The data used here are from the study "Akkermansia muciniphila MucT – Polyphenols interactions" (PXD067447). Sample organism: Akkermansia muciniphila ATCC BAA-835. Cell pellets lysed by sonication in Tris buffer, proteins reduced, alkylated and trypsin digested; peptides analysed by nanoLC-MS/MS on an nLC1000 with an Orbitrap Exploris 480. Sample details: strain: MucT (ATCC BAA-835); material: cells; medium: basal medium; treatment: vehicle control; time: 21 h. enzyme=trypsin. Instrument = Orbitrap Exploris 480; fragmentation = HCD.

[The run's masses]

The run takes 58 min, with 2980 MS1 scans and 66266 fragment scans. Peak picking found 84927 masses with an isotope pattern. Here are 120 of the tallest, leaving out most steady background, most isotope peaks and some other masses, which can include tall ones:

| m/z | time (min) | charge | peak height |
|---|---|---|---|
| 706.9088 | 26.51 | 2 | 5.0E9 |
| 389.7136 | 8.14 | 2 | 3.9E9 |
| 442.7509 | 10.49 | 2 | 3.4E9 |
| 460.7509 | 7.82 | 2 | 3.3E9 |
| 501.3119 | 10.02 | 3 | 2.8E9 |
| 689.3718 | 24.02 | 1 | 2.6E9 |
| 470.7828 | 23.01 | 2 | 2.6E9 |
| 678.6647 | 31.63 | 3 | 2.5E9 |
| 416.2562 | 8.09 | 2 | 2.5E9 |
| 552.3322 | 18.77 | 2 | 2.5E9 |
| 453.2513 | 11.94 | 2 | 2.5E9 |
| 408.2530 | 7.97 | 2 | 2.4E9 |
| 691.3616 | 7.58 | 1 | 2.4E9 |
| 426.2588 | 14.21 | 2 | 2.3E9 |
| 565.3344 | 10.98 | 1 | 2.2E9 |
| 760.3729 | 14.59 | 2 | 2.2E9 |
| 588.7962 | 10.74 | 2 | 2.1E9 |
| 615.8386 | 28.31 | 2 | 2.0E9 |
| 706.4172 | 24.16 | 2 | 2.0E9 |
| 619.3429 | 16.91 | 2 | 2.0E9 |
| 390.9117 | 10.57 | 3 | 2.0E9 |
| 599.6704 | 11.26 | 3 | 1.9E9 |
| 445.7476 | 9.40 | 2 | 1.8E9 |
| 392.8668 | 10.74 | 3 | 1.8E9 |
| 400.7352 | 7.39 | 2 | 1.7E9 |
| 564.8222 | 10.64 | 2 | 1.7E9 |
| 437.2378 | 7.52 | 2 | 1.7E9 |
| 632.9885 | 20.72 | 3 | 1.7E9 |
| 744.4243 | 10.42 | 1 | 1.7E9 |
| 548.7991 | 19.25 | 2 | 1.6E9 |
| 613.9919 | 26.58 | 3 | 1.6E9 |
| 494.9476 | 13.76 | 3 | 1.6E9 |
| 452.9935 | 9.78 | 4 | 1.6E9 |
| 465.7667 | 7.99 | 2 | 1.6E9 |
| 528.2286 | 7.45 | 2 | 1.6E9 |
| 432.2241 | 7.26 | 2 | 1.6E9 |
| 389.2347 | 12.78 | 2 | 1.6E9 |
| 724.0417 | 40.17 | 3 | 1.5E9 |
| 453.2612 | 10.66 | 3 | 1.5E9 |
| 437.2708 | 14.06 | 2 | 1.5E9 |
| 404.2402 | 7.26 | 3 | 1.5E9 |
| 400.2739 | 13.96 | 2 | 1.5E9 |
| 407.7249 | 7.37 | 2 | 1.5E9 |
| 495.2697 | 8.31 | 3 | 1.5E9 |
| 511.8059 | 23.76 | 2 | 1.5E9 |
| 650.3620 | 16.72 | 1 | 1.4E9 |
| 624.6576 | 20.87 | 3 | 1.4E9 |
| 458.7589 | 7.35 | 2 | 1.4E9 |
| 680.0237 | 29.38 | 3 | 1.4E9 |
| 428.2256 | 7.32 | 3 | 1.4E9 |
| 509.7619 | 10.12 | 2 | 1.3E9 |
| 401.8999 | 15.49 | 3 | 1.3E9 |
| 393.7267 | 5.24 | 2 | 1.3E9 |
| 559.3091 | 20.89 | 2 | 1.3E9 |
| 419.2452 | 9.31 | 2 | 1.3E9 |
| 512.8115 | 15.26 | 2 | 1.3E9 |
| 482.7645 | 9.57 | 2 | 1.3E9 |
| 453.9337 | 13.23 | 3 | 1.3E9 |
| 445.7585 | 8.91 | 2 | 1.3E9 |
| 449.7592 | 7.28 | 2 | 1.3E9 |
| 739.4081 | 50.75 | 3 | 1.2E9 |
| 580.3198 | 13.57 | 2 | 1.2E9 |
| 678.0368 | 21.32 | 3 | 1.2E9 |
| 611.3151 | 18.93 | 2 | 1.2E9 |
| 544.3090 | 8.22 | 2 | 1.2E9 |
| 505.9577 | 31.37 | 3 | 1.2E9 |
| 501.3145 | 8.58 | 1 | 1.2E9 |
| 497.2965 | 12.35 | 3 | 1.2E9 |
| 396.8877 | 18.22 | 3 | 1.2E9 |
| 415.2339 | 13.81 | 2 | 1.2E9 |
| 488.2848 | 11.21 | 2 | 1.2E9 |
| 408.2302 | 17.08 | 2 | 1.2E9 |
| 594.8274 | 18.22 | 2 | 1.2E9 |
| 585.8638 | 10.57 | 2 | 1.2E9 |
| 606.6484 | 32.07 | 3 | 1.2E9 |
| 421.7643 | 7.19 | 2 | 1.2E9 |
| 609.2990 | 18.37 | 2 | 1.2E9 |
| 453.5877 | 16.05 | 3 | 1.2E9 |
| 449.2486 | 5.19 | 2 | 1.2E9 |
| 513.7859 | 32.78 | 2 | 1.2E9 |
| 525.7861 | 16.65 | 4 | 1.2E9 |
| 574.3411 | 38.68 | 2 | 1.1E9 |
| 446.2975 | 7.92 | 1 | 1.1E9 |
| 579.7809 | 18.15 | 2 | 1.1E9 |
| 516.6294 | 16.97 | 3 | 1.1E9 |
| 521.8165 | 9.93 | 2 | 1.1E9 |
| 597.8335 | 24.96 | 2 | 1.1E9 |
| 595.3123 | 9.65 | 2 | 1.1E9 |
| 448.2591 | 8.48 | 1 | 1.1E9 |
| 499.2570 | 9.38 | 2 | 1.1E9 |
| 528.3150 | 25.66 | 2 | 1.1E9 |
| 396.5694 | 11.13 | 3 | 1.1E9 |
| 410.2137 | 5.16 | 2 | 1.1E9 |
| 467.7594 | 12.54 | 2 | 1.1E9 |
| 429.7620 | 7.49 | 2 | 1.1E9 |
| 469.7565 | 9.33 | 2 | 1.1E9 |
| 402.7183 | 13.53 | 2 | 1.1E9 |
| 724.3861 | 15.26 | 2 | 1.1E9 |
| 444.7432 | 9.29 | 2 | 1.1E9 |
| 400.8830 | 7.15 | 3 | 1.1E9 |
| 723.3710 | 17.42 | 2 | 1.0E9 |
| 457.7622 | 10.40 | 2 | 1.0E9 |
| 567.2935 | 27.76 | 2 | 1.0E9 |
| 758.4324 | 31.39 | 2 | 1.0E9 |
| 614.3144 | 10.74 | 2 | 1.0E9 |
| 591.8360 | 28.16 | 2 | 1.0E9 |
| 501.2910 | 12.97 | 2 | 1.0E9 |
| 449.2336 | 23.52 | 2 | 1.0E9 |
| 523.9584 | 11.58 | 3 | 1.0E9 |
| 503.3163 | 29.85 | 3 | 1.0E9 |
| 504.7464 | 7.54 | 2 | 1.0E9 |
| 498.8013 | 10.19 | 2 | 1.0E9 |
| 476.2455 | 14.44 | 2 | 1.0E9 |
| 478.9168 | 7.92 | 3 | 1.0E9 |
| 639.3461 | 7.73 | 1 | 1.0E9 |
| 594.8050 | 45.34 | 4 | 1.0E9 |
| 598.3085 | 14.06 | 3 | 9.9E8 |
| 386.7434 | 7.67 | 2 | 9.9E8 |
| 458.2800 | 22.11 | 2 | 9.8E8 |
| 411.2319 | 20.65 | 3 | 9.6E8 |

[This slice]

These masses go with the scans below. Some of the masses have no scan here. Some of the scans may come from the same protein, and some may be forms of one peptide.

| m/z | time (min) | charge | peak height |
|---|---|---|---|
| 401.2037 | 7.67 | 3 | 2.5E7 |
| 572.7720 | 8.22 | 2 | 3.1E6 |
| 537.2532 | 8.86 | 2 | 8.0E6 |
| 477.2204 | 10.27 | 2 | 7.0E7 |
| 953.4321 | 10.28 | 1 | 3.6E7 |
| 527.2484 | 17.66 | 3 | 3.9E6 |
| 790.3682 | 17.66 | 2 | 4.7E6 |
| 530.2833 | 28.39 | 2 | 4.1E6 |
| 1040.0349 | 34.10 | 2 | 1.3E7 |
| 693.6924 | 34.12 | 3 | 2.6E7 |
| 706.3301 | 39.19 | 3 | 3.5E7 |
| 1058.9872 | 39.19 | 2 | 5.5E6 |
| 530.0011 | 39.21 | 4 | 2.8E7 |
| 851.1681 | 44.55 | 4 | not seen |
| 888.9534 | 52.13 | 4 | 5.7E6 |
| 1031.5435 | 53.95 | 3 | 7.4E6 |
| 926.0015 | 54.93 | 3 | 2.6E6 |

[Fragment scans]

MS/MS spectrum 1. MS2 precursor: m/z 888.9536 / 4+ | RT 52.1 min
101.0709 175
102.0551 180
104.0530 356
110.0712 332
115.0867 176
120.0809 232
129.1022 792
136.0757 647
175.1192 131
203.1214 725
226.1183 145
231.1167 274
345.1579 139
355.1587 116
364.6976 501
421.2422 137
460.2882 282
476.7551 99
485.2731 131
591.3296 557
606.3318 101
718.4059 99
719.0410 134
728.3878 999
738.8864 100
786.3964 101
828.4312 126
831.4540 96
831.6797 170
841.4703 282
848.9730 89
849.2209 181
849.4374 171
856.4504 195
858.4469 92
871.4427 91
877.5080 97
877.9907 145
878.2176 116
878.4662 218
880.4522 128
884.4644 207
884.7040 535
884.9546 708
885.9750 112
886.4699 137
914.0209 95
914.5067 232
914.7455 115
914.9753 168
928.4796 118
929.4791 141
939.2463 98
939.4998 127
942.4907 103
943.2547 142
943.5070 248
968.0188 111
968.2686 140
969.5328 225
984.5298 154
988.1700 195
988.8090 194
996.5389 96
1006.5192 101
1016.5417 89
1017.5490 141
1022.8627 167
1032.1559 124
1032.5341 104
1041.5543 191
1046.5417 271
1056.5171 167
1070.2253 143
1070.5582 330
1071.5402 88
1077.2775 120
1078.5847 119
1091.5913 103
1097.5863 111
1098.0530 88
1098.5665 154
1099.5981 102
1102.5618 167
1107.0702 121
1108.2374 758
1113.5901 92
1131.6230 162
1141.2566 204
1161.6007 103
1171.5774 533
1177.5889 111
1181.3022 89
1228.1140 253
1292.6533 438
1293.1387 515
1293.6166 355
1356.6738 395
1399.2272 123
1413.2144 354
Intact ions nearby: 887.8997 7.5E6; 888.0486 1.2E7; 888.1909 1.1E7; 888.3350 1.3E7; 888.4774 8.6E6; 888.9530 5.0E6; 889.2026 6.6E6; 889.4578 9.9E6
Fragment annotation:
- 728.3878: y6
- 1108.2374: y29^3
- 203.1214: a2
- 884.9546: prec-NH3^4+i
- 591.3296: y5
- 884.7040: prec-NH3^4
- 1171.5774: b21^2
- 364.6976: y6^2
- 1292.6533: b23^2
- 1356.6738: b24^2
- 104.0530: imm M
- 1413.2144: b25^2
- 110.0712: imm H
- 1070.5582: y28^3+i
- 841.4703: y7
- 460.2882: y4
- 231.1167: b2
- 1046.5417: y27^3
- 1228.1140: b22^2
- 969.5328: y8
- 884.4644: prec-H2O^4
- 1141.2566: y30^3
- 988.1700: b26^3
- 1041.5543: b10
- 102.0551: imm E
- 101.0709: imm Q
- 1022.8627: y26^3
- 1098.5665: y9
- 984.5298: y25^3
- 1070.2253: y28^3
- 345.1579: b3
- 421.2422: y7^2
- 719.0410: y18^3
- 175.1192: y1
- 485.2731: y8^2
- 828.4312: b8
- 1107.0702: b20^2
- 942.4907: b25^3
- 1006.5192: b18^2
- 606.3318: y10^2
- 476.7551: y8-NH3^2
- 1098.0530: b20-H2O^2
Candidate: MVNAADLIGREVESLRQESNELEQIHMALTR (high)
From: Uncharacterized protein (Amuc_1785, B2UMP7)

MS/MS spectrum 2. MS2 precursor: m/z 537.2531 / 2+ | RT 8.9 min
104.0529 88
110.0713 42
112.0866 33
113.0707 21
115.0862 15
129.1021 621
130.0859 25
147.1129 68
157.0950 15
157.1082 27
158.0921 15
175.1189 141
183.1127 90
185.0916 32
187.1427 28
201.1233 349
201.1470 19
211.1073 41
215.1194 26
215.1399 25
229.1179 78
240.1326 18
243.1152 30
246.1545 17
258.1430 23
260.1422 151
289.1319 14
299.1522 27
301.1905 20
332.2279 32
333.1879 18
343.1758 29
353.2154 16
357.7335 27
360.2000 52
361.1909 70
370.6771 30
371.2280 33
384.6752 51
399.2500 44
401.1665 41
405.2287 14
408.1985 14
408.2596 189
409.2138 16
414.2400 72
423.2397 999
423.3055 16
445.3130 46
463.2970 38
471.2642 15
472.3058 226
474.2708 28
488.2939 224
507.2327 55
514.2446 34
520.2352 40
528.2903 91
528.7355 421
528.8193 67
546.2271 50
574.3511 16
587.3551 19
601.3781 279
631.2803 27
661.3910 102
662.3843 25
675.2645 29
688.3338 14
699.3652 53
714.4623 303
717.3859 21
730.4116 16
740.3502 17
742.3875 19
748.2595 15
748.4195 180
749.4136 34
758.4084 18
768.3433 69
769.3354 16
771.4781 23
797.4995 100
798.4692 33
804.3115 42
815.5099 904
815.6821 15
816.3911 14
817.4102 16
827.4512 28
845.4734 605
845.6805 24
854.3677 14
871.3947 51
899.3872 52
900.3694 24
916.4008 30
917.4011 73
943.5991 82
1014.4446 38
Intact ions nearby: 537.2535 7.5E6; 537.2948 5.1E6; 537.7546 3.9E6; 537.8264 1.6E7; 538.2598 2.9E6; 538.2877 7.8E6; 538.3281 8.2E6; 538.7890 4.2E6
Fragment annotation:
- 528.7355: prec-NH3^2
- 175.1189: y1
- 104.0529: imm M
- 917.4011: y7
- 768.3433: b6
- 899.3872: b7
- 871.3947: a7
- 384.6752: b6^2
- 546.2271: y4
- 804.3115: y6
- 110.0713: imm H
- 112.0866: imm R-NH3
- 675.2645: y5
- 157.1082: y1-H2O
- 631.2803: b5
- 900.3694: y7-NH3
- 740.3502: a6
- 158.0921: y1-NH3
- 289.1319: y2-NH3
Candidate: RLEECHMR (fairly high)
From: Uncharacterized protein (Amuc_1785, B2UMP7)
Likely interfering peptide: MKTLIKNAR, 2+, precursor 537.83. Ions: y2 246.1545, b2 260.1422, y3 360.2000, b3 361.1909, b4 474.2708, y4 488.2939, b5 587.3551, y5 601.3781, y6 714.4623, y7 815.5099, y8 943.5991

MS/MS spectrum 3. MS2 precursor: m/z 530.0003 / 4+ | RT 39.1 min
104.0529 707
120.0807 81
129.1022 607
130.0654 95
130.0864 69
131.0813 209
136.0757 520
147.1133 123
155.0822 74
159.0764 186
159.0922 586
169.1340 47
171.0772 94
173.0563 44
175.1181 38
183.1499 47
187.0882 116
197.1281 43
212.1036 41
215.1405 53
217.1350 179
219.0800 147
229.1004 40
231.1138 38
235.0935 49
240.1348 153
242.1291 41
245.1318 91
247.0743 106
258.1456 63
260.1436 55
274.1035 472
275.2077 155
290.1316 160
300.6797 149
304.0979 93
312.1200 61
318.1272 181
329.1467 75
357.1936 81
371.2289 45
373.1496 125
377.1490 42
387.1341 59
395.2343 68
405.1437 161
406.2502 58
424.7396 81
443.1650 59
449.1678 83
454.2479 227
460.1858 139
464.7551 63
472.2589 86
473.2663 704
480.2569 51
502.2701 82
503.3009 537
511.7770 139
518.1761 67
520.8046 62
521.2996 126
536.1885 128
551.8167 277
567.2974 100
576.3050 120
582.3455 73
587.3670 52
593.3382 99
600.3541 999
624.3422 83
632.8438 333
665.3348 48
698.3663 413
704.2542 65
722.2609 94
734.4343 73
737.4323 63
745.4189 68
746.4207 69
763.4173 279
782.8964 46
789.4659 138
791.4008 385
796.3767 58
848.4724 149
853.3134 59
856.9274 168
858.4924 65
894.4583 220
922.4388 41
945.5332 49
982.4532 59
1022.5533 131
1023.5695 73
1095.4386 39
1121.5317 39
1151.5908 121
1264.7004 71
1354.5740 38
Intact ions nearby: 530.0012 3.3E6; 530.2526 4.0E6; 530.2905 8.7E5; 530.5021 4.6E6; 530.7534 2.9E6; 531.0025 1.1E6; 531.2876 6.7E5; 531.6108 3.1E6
Fragment annotation:
- 600.3541: y5
- 104.0529: imm M
- 129.1022: y1-H2O
- 159.0922: imm W
- 503.3009: y4
- 136.0757: imm Y
- 274.1035: b3
- 698.3663: y11^2
- 791.4008: y12^2
- 632.8438: y10^2
- 763.4173: y6
- 454.2479: PPMK internal
- 894.4583: y7
- 131.0813: a2
- 159.0764: b2
- 318.1272: MW internal
- 217.1350: MI-CO internal
- 856.9274: y13^2
- 405.1437: b4
- 290.1316: MW-CO internal
- 275.2077: y2
- 240.1348: EK-H2O internal
- 300.6797: y5^2
- 219.0800: DM-CO internal
- 511.7770: y8^2
- 1022.5533: y8
- 536.1885: b5
- 147.1133: y1
- 1151.5908: y9
- 576.3050: y9^2
- 247.0743: DM internal
- 567.2974: y9-H2O^2
- 722.2609: b6
- 304.0979: GDM internal
- 245.1318: MI internal
- 449.1678: MMW internal
- 624.3422: y10-NH3^2
- 502.2701: MIEK internal
- 357.1936: PMK internal
- 1264.7004: y10
- 130.0864: y1-NH3
- 518.1761: b5-H2O
- 704.2542: b6-H2O
- 258.1456: EK internal
- 387.1341: b4-H2O
- 853.3134: b7
- 406.2502: y3
- 260.1436: KM internal
- 782.8964: y12-NH3^2
- 371.2289: IEK internal
- 173.0563: GD internal
- 377.1490: a4
- 922.4388: y14^2
- 229.1004: PM internal
- 1095.4386: b9
- 1354.5740: b11
Candidate: TGDMMWMIEKMYPPMKK (high)
From: DUF302 domain-containing protein (Amuc_1196, B2URD6)

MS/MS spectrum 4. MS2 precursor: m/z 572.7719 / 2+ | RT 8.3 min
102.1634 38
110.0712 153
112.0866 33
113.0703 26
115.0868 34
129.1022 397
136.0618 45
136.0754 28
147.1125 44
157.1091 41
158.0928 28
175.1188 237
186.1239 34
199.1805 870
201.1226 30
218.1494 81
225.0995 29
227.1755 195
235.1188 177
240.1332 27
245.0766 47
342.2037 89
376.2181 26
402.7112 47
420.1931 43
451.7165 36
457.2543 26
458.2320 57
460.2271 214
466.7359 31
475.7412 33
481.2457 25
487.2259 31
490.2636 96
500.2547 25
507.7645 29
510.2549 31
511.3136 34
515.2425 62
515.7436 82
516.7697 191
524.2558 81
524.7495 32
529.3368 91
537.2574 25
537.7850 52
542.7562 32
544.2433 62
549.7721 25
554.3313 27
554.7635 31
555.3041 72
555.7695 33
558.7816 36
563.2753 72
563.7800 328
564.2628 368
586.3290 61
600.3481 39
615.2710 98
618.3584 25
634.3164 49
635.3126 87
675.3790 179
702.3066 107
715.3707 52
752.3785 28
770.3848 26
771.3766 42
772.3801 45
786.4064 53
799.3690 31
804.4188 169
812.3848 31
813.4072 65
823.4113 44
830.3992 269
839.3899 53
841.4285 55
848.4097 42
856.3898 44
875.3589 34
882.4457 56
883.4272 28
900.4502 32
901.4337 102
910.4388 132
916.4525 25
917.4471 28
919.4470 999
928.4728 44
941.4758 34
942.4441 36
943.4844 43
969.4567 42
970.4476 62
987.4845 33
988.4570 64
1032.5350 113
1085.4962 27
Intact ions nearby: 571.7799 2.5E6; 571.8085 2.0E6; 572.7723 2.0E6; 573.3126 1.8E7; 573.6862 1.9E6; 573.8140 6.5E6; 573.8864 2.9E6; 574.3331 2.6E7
Fragment annotation: -
Candidate: unassigned

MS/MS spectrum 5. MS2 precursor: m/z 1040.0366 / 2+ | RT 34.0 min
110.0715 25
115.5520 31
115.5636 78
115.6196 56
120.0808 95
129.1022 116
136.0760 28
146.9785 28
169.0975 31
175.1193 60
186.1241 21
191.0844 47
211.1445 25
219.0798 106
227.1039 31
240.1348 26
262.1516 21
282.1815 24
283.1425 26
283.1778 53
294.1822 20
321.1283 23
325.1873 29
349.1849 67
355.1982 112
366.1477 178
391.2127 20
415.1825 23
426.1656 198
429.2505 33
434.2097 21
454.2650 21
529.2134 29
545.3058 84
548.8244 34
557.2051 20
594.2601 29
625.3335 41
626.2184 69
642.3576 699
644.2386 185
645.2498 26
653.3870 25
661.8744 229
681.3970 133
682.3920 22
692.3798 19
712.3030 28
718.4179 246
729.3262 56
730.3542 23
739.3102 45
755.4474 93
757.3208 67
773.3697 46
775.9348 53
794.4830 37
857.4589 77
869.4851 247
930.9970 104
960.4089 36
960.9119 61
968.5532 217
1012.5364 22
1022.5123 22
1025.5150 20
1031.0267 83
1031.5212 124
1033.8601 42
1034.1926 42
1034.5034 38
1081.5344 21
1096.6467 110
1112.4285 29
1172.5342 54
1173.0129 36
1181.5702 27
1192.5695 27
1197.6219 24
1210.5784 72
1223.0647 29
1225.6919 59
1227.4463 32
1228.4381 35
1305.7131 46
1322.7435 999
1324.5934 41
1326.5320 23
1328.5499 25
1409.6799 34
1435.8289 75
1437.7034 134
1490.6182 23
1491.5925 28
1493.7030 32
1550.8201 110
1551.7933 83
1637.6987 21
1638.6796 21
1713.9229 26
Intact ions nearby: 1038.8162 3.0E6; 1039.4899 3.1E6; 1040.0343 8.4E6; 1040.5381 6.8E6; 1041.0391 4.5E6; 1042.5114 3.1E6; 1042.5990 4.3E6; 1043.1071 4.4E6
Fragment annotation:
- 1322.7435: y12
- 642.3576: y6
- 869.4851: y8
- 718.4179: y13^2
- 661.8744: y12^2
- 968.5532: y9
- 426.1656: FYD internal
- 644.2386: b5
- 366.1477: b3
- 1437.7034: b12
- 681.3970: PEKVNL internal
- 1031.5212: prec-NH3^2
- 355.1982: PEK internal
- 1096.6467: y10
- 219.0798: b2
- 930.9970: y16^2
- 120.0808: imm F
- 755.4474: y7
- 545.3058: y5
- 1031.0267: prec-H2O^2
- 857.4589: y15^2
- 1435.8289: y13
- 1210.5784: b10
- 757.3208: b6
- 349.1849: y3
- 175.1193: y1
- 1225.6919: y11
- 729.3262: a6
- 775.9348: y14^2
- 191.0844: a2
- 1305.7131: y12-NH3
- 739.3102: b6-H2O
- 625.3335: y6-NH3
- 548.8244: y10^2
- 227.1039: PE internal
- 325.1873: NLP internal
- 529.2134: b4
- 136.0760: imm Y
- 1192.5695: b10-H2O
- 1713.9229: y15
- 211.1445: LP internal
- 262.1516: y2
- 454.2650: PEKV internal
- 294.1822: PPV internal
- 557.2051: MFYD internal
Candidate: SMFYDLPEKVNLPPVSSR (high)
From: DUF302 domain-containing protein (Amuc_1196, B2URD6)

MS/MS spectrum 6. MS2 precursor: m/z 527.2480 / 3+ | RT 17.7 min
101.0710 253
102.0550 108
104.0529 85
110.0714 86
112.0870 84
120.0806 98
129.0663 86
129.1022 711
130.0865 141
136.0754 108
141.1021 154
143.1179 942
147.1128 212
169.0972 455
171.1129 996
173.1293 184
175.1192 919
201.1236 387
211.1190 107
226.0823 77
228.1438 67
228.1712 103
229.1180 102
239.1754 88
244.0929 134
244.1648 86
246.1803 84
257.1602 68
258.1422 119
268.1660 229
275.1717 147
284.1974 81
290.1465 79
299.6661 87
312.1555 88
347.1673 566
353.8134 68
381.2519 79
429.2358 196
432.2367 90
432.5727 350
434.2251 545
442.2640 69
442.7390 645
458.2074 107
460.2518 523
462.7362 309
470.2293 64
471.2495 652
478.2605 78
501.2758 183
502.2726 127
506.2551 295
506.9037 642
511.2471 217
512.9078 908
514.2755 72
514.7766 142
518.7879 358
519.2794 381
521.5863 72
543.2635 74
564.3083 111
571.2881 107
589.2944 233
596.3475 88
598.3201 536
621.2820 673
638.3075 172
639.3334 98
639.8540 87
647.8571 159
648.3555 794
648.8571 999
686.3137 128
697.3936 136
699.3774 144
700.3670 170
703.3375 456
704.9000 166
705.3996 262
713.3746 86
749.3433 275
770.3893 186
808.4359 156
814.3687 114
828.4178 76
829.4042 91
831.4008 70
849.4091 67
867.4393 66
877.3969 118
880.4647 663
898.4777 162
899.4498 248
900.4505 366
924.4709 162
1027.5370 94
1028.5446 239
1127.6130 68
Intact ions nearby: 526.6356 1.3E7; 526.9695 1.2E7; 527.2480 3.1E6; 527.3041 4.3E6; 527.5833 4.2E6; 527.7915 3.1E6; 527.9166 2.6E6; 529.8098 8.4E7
Fragment annotation:
- 175.1192: y1
- 621.2820: b5
- 347.1673: y3
- 460.2518: y4
- 703.3375: y6
- 506.2551: b4
- 749.3433: b6
- 101.0710: imm Q
- 589.2944: y5
- 686.3137: y6-NH3
- 877.3969: b7
- 814.3687: y7-NH3
- 102.0550: imm E
- 211.1190: b2-NH3
- 571.2881: y5-H2O
- 120.0806: imm F
- 104.0529: imm M
- 112.0870: imm R-NH3
- 290.1465: y2
- 478.2605: a4
- 831.4008: y7
- 228.1438: b2
- 849.4091: a7
Candidate: ARFMDQQNELGDR (high)
From: Uncharacterized protein (Amuc_1785, B2UMP7)
Likely interfering peptide: AVLPAVKAETPPEQK, 3+, precursor 526.64. Ions: y1 147.1128, b2 171.1129, y2 275.1717, b3 284.1974, b4 381.2519, y5 598.3201, y8 899.4498, y9 1027.5370

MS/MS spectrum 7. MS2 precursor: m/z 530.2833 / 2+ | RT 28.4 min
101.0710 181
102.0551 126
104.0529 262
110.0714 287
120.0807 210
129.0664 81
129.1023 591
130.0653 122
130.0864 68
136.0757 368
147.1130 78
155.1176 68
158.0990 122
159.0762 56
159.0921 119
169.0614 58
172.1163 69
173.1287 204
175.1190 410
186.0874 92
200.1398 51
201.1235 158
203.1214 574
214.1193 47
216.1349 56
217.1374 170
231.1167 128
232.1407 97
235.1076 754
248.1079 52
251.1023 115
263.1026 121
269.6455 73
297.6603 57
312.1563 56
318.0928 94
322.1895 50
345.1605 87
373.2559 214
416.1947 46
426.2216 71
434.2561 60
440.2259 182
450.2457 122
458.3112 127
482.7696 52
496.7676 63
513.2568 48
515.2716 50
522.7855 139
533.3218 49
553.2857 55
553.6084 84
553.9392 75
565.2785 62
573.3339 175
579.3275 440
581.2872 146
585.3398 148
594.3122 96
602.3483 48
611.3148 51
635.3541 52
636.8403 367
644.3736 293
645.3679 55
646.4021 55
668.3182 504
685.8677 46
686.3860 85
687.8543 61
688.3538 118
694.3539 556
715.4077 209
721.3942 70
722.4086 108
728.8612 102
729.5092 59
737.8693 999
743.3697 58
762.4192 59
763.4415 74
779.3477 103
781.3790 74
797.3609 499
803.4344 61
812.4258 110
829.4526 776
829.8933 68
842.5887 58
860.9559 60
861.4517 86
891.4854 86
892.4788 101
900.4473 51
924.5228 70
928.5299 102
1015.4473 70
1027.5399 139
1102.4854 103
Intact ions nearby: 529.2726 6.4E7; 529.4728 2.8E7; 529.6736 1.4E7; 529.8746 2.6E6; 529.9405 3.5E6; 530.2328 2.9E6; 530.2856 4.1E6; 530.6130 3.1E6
Compared with scan 1, this peptide measures about 2493.23 Da lighter. Shared peaks include that scan's b2, b3 and y1.
Fragment annotation:
- 829.4526: y8
- 203.1214: a2
- 175.1190: y1
- 644.3736: y6
- 104.0529: imm M
- 715.4077: y7
- 573.3339: y5
- 231.1167: b2
- 458.3112: y4
- 812.4258: y8-NH3
- 928.5299: y9
- 232.1407: y2
- 345.1605: b3
- 416.1947: b4
Candidate: MVNAADLIGR (high)
From: Uncharacterized protein (Amuc_1785, B2UMP7)
Likely interfering peptide: SKWYATGQDYATKLHEDLVMRK, 5+, precursor 528.87. Ions: y1 147.1130, b2 216.1349, y3 434.2561, y4 533.3218, b4 565.2785, y8 1027.5399

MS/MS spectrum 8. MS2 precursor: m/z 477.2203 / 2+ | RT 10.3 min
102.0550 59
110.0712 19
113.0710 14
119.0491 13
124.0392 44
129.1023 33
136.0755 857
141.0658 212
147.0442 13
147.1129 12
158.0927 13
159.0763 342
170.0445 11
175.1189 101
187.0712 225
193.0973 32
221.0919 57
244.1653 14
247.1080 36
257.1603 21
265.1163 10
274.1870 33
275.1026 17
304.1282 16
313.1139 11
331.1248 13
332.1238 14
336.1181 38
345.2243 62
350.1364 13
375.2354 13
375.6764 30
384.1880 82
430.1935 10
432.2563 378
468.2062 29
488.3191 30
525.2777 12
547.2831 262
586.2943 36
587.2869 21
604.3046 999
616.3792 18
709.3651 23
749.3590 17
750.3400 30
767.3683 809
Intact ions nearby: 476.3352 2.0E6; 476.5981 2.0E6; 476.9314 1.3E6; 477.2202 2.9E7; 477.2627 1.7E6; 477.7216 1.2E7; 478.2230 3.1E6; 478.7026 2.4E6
Fragment annotation:
- 604.3046: y6
- 136.0755: imm Y
- 767.3683: y7
- 432.2563: y4
- 159.0763: a2
- 547.2831: y5
- 187.0712: b2
- 175.1189: y1
- 384.1880: y7^2
- 345.2243: y3
- 102.0550: imm E
- 221.0919: YG internal
- 336.1181: YGD internal
- 586.2943: y6-H2O
- 274.1870: y2
- 193.0973: YG-CO internal
- 375.6764: y7-NH3^2
- 750.3400: y7-NH3
- 257.1603: y2-NH3
- 749.3590: y7-H2O
- 332.1238: b3-H2O
- 331.1248: GDSA internal
- 350.1364: b3
- 158.0927: y1-NH3
Candidate: GEYGDSAVR (high)
From: DUF302 domain-containing protein (Amuc_1196, B2URD6)

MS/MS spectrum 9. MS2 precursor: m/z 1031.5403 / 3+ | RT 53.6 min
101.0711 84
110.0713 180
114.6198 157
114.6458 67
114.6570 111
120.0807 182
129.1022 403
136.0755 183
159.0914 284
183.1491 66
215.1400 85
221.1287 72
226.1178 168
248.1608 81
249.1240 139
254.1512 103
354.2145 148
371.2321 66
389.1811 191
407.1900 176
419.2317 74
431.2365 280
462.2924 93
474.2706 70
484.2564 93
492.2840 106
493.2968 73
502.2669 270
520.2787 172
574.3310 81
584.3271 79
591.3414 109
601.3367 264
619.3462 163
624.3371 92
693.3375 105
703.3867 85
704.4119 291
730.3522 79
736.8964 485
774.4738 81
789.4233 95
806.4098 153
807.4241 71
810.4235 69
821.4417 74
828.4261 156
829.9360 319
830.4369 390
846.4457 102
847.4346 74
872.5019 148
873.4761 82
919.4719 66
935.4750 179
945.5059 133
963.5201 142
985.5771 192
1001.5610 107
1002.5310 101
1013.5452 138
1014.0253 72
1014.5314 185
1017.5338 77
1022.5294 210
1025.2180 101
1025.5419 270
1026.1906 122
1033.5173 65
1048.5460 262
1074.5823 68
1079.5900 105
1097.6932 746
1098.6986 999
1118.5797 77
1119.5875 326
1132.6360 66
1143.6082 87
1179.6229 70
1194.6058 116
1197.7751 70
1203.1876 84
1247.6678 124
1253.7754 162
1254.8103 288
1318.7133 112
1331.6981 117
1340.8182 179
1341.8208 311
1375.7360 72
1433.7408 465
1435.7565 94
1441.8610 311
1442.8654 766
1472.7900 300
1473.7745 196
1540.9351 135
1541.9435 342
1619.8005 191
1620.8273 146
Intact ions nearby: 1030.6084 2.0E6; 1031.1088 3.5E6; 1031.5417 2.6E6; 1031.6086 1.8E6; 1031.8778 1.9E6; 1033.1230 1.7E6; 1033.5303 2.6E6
Fragment annotation: -
Candidate: none found
Part of the spectrum fits: RVYATLPAIFGEDWPQKALELFDAGGAR, 3+, precursor 1031.21. Ions: y5 431.2365, b6 704.4119, y8 806.4098, b8 872.5019, b9 985.5771, y10 1048.5460, y12 1247.6678, b12 1318.7133, y13 1375.7360, b13 1433.7408, y14 1472.7900

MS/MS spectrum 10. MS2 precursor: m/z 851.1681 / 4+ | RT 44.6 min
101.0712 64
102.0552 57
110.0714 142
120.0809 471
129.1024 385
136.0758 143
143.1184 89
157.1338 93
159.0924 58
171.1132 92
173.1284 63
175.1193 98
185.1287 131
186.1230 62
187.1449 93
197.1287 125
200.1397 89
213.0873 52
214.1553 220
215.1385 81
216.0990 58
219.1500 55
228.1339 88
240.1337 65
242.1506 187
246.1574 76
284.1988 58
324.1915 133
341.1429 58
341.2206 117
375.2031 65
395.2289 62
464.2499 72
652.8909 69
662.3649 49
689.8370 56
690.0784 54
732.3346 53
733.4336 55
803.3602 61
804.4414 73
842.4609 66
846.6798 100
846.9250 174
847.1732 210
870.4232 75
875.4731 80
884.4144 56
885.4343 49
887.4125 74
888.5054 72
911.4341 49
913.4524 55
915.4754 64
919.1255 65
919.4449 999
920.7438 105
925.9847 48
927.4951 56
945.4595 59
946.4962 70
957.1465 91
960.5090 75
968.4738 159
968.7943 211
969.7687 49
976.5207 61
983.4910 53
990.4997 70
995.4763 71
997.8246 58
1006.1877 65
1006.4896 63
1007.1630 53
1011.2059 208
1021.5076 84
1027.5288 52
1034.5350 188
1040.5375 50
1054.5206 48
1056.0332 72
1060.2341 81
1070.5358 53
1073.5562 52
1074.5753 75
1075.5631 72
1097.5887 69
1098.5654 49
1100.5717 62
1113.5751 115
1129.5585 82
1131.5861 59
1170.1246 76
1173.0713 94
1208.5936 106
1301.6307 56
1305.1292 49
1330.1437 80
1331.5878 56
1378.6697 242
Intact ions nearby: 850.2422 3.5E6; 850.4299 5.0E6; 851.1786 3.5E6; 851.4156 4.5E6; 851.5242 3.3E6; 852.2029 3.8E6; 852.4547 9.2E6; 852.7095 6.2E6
Fragment annotation:
- 919.4449: y25^3
- 120.0809: imm F
- 1378.6697: y25^2
- 214.1553: a2
- 847.1732: prec-NH3^4+i
- 242.1506: b2
- 846.9250: prec-NH3^4
- 968.4738: y26^3
- 324.1915: b3-NH3
- 341.2206: b3
- 1208.5936: y21^2
- 846.6798: prec-H2O^4
- 175.1193: y1
- 1173.0713: y20^2
- 1129.5585: y19^2
- 1330.1437: y24^2
- 875.4731: y8
- 1074.5753: y10
- 804.4414: y7
- 1056.0332: y18^2
- 990.4997: y17^2
- 946.4962: y9
- 101.0712: a1
- 395.2289: b4-NH3
- 284.1988: LVA internal
- 102.0552: imm E
- 1301.6307: y23^2
- 662.3649: y5
- 925.9847: y16^2
Candidate: QLVASFPGGEASFMETMREKMQAAAAVMKER (high)
From: DUF302 domain-containing protein (Amuc_1196, B2URD6)

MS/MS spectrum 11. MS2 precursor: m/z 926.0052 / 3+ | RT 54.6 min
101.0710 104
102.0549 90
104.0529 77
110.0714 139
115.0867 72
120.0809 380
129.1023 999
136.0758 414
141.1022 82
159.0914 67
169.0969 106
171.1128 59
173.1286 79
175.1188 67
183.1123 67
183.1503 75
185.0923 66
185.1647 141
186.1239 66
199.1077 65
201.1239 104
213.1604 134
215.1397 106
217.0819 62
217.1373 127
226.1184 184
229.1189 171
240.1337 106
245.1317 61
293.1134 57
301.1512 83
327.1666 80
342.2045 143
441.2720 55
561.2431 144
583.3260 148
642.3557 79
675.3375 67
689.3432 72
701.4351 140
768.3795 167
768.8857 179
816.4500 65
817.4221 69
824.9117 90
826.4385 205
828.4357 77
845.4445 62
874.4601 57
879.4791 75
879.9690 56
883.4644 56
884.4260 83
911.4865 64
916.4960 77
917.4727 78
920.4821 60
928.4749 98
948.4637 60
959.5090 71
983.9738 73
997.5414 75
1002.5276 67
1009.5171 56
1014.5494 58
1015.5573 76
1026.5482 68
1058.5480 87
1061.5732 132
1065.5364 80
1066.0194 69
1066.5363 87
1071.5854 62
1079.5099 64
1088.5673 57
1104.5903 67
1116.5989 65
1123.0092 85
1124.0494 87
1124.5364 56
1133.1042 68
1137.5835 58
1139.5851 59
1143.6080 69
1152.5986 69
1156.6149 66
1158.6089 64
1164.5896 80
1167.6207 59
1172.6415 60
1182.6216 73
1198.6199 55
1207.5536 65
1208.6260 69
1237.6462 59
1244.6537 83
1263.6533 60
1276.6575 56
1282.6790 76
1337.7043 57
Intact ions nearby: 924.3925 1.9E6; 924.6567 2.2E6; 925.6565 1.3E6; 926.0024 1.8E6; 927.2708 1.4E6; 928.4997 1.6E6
Fragment annotation: -
Candidate: no peptide assigned

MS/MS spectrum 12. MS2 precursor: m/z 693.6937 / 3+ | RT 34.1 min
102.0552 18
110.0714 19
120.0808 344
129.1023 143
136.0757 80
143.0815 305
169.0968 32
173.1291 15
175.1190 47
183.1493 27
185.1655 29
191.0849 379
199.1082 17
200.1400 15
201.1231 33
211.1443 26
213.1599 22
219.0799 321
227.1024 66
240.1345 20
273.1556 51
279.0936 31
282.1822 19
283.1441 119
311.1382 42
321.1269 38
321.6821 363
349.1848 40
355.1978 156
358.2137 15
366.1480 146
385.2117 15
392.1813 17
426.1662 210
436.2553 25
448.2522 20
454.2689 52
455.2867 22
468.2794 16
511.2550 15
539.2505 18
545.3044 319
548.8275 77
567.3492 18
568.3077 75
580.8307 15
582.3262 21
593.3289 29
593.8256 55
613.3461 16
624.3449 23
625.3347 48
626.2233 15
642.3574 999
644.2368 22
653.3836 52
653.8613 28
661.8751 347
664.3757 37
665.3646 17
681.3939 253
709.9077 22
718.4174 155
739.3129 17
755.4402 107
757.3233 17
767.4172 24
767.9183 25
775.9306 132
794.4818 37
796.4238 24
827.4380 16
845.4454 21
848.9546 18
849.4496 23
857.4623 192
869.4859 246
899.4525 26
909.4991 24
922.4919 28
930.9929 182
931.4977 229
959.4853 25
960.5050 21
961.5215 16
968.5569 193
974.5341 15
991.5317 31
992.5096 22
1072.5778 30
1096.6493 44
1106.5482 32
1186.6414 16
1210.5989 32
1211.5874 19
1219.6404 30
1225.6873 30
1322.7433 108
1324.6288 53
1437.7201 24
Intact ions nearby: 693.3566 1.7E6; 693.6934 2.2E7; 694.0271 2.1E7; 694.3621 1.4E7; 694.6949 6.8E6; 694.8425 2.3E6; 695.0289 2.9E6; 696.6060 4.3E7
The same neutral mass as scan 5, at another charge and at about the same time. The peaks in common include that scan's y10^2, y11, y12, y12^2, y13^2, y14^2, y15^2 and y16^2.
Fragment annotation:
- 642.3574: y6
- 191.0849: a2
- 321.6821: y6^2
- 661.8751: y12^2
- 120.0808: imm F
- 219.0799: b2
- 545.3044: y5
- 681.3939: PEKVNL internal
- 869.4859: y8
- 931.4977: y16^2+i
- 426.1662: FYD internal
- 968.5569: y9
- 857.4623: y15^2
- 930.9929: y16^2
- 355.1978: PEK internal
- 718.4174: y13^2
- 366.1480: b3
- 775.9306: y14^2
- 283.1441: FY-CO internal
- 1322.7433: y12
- 755.4402: y7
- 136.0757: imm Y
- 548.8275: y10^2
- 568.3077: PEKVN internal
- 227.1024: PE internal
- 1324.6288: b11
- 454.2689: PEKV internal
- 273.1556: y5^2
- 625.3347: y6-NH3
- 175.1190: y1
- 1096.6493: y10
- 311.1382: FY internal
- 349.1848: y3
- 1225.6873: y11
- 922.4919: y16-NH3^2
- 183.1493: LP-CO internal
- 211.1443: LP internal
- 767.9183: y14-NH3^2+i
- 1437.7201: b12
- 767.4172: y14-NH3^2
- 849.4496: y15-NH3^2+i
- 624.3449: y6-H2O
- 644.2368: b5
- 709.9077: y13-NH3^2
- 448.2522: y4
- 539.2505: FYDL internal
- 848.9546: y15-NH3^2
- 102.0552: imm E
- 739.3129: b6-H2O
- 757.3233: b6
- 199.1082: PE-CO internal
- 392.1813: YDL internal
- 468.2794: LPEK internal
- 613.3461: y11^2
- 626.2233: b5-H2O
Candidate: SMFYDLPEKVNLPPVSSR (high)
From: DUF302 domain-containing protein (Amuc_1196, B2URD6)

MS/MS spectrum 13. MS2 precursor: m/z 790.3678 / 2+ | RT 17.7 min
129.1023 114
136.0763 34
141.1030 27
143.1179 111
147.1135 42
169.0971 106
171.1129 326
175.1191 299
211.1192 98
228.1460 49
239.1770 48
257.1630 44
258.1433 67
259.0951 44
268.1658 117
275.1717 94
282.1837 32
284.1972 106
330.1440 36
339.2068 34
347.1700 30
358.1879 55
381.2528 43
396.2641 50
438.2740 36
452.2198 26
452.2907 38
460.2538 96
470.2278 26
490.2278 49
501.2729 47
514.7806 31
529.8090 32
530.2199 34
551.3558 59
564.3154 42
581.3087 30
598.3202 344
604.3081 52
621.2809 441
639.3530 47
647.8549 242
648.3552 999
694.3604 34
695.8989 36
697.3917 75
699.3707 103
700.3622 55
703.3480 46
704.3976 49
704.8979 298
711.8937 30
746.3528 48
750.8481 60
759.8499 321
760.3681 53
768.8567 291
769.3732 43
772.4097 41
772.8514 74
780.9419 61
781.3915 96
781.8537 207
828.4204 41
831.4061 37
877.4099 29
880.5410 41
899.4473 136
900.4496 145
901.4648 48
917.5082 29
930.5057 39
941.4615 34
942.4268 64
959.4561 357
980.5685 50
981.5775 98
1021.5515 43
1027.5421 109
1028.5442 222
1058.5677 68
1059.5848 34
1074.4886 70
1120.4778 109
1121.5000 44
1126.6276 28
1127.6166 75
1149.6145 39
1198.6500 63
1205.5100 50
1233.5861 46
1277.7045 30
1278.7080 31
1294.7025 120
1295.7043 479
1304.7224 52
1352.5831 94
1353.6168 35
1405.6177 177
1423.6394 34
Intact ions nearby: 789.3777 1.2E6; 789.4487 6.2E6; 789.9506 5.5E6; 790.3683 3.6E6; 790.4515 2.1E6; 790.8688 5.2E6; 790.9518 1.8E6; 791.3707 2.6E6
Same neutral mass as scan 6, in a different charge state and at about the same time. Recurring here: that scan's b2, b5, b7, y1, y3, y4, y6 and y7.
Fragment annotation:
- 621.2809: b5
- 959.4561: y8
- 175.1191: y1
- 781.8537: prec-NH3^2
- 1405.6177: b12
- 1120.4778: b9
- 211.1192: b2-NH3
- 460.2538: y4
- 1352.5831: y11
- 1074.4886: y9
- 942.4268: y8-NH3
- 358.1879: b3-NH3
- 1205.5100: y10
- 228.1460: b2
- 1233.5861: b10
- 703.3480: y6
- 831.4061: y7
- 330.1440: y3-NH3
- 941.4615: y8-H2O
- 347.1700: y3
- 877.4099: b7
Candidate: ARFMDQQNELGDR (high)
From: Uncharacterized protein (Amuc_1785, B2UMP7)
Likely interfering peptide: AVLPAVKAETPPEQK, 2+, precursor 789.45. Ions: y1 147.1135, b2 171.1129, y2 275.1717, b3 284.1972, b4 381.2528, b5 452.2907, b6 551.3558, y5 598.3202, y6 699.3707, y8 899.4473, y9 1027.5421, y12 1294.7025

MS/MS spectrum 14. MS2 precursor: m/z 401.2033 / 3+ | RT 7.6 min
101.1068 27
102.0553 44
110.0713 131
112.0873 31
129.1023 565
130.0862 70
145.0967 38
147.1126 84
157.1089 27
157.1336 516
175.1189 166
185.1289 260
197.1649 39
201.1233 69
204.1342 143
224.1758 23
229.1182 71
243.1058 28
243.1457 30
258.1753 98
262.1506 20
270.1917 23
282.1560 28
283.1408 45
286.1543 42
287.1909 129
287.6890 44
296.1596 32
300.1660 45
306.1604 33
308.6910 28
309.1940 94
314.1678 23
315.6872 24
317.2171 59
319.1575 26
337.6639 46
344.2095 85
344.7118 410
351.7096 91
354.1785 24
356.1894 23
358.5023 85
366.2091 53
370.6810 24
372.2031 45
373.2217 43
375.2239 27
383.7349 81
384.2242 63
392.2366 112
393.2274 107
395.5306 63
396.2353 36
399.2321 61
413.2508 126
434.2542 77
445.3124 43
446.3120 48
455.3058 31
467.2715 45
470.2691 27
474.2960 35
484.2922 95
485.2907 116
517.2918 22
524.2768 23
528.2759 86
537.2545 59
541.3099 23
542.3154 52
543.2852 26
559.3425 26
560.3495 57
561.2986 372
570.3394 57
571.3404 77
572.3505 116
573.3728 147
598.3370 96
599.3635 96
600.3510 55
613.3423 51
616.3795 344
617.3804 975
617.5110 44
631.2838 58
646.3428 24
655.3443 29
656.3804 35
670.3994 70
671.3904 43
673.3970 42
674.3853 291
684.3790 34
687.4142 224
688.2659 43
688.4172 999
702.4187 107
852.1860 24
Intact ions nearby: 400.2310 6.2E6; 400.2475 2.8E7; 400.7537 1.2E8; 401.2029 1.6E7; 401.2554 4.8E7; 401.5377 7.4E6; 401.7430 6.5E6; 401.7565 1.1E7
Fragment annotation:
- 129.1023: y1-H2O
- 110.0713: imm H
- 528.2759: b4
- 147.1126: y1
- 434.2542: y3
- 130.0862: y1-NH3
- 395.5306: prec-NH3^3
- 399.2321: b3
- 631.2838: b5
- 337.6639: y5^2
- 102.0553: imm E
- 112.0873: imm R-NH3
- 101.1068: imm K
- 270.1917: b2
Candidate: RLEECHMRK (fairly high)
From: Uncharacterized protein (Amuc_1785, B2UMP7)
Likely interfering peptide: LAGNKIGK, 2+, precursor 400.75. Ions: b2 185.1289, y2 204.1342, y3 317.2171, b4 356.1894, y4 445.3124, y6 616.3795, y7 687.4142

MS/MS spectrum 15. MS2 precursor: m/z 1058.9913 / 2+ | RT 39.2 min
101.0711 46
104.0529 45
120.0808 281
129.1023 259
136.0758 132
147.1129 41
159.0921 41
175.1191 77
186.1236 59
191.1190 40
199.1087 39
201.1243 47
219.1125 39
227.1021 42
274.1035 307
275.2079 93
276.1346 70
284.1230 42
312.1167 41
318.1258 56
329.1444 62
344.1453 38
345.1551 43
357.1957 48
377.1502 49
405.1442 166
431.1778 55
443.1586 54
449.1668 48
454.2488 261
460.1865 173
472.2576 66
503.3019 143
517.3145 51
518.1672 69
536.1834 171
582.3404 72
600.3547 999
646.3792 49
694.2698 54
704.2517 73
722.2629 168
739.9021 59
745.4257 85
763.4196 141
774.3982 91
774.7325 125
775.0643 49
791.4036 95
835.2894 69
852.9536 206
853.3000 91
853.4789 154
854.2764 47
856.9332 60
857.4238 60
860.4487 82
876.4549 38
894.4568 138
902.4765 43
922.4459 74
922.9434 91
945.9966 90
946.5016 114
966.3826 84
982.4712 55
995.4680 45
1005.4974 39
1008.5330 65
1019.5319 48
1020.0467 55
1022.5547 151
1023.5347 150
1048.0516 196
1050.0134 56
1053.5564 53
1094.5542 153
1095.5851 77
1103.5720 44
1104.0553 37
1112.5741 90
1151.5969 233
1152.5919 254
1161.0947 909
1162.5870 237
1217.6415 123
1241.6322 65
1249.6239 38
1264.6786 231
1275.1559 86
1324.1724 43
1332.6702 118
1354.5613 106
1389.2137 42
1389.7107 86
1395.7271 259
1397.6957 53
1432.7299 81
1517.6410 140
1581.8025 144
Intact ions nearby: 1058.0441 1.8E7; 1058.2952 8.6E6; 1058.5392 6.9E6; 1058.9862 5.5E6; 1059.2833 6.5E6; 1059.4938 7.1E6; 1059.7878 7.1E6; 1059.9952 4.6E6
Same neutral mass as scan 3, in a different charge state and at about the same time. The peaks in common include that scan's y6, y7, y8, y9, y10, y12^2, y13^2 and y14^2.
Fragment annotation:
- 600.3547: y5
- 274.1035: b3
- 454.2488: PPMK internal
- 129.1023: y1-H2O
- 1395.7271: y11
- 1152.5919: y9+i
- 1151.5969: y9
- 1264.6786: y10
- 536.1834: b5
- 722.2629: b6
- 405.1442: b4
- 1022.5547: y8
- 1581.8025: y12
- 503.3019: y4
- 763.4196: y6
- 1517.6410: b12
- 894.4568: y7
- 136.0758: imm Y
- 1354.5613: b11
- 791.4036: y12^2
- 275.2079: y2
- 853.3000: b7
- 922.9434: y14^2+i
- 966.3826: b8
- 922.4459: y14^2
- 704.2517: b6-H2O
- 835.2894: b7-H2O
- 856.9332: y13^2
- 694.2698: a6
- 377.1502: a4
- 357.1957: PMK internal
- 449.1668: MMW internal
- 104.0529: imm M
- 159.0921: imm W
- 147.1129: y1
Candidate: TGDMMWMIEKMYPPMKK (high)
From: DUF302 domain-containing protein (Amuc_1196, B2URD6)
Likely interfering peptide: FAGKIEVDYAFQSLDDLPEGFSVPEGREKPWGTAHALR, 4+, precursor 1059.04. Ions: y1 175.1191, b2 219.1125, b3 276.1346, b5 517.3145, b7 745.4257, b8 860.4487, y9 1008.5330, b10 1094.5542

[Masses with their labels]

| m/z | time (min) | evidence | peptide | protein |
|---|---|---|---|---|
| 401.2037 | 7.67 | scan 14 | RLEECHMRK | Uncharacterized protein (B2UMP7) |
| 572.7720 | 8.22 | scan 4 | unknown | - |
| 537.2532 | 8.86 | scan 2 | RLEECHMR | Uncharacterized protein (B2UMP7) |
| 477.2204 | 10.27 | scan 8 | GEYGDSAVR | DUF302 domain-containing protein (B2URD6) |
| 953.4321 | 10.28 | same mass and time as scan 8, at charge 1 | GEYGDSAVR | DUF302 domain-containing protein (B2URD6) |
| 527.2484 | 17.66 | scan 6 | ARFMDQQNELGDR | Uncharacterized protein (B2UMP7) |
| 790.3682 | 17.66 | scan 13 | ARFMDQQNELGDR | Uncharacterized protein (B2UMP7) |
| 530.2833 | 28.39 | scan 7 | MVNAADLIGR | Uncharacterized protein (B2UMP7) |
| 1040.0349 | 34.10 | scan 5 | SMFYDLPEKVNLPPVSSR | DUF302 domain-containing protein (B2URD6) |
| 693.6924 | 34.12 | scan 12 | SMFYDLPEKVNLPPVSSR | DUF302 domain-containing protein (B2URD6) |
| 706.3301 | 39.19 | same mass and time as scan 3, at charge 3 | TGDMMWMIEKMYPPMKK | DUF302 domain-containing protein (B2URD6) |
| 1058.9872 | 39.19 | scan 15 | TGDMMWMIEKMYPPMKK | DUF302 domain-containing protein (B2URD6) |
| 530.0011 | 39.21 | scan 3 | TGDMMWMIEKMYPPMKK | DUF302 domain-containing protein (B2URD6) |
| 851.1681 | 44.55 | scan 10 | QLVASFPGGEASFMETMREKMQAAAAVMKER | DUF302 domain-containing protein (B2URD6) |
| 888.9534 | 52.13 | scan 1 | MVNAADLIGREVESLRQESNELEQIHMALTR | Uncharacterized protein (B2UMP7) |
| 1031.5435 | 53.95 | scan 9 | unknown | - |
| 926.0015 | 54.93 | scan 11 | unknown | - |

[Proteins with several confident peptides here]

- Scans 1, 2, 6, 7, 13 and 14: 5 peptides of Uncharacterized protein (Amuc_1785, B2UMP7). These scans cover residues 42-94 of its 195 residues.
- Scans 3, 5, 8, 10, 12 and 15: 4 peptides of DUF302 domain-containing protein (Amuc_1196, B2URD6). These scans cover residues 20-28, 39-86 and 165-182 of its 188 residues.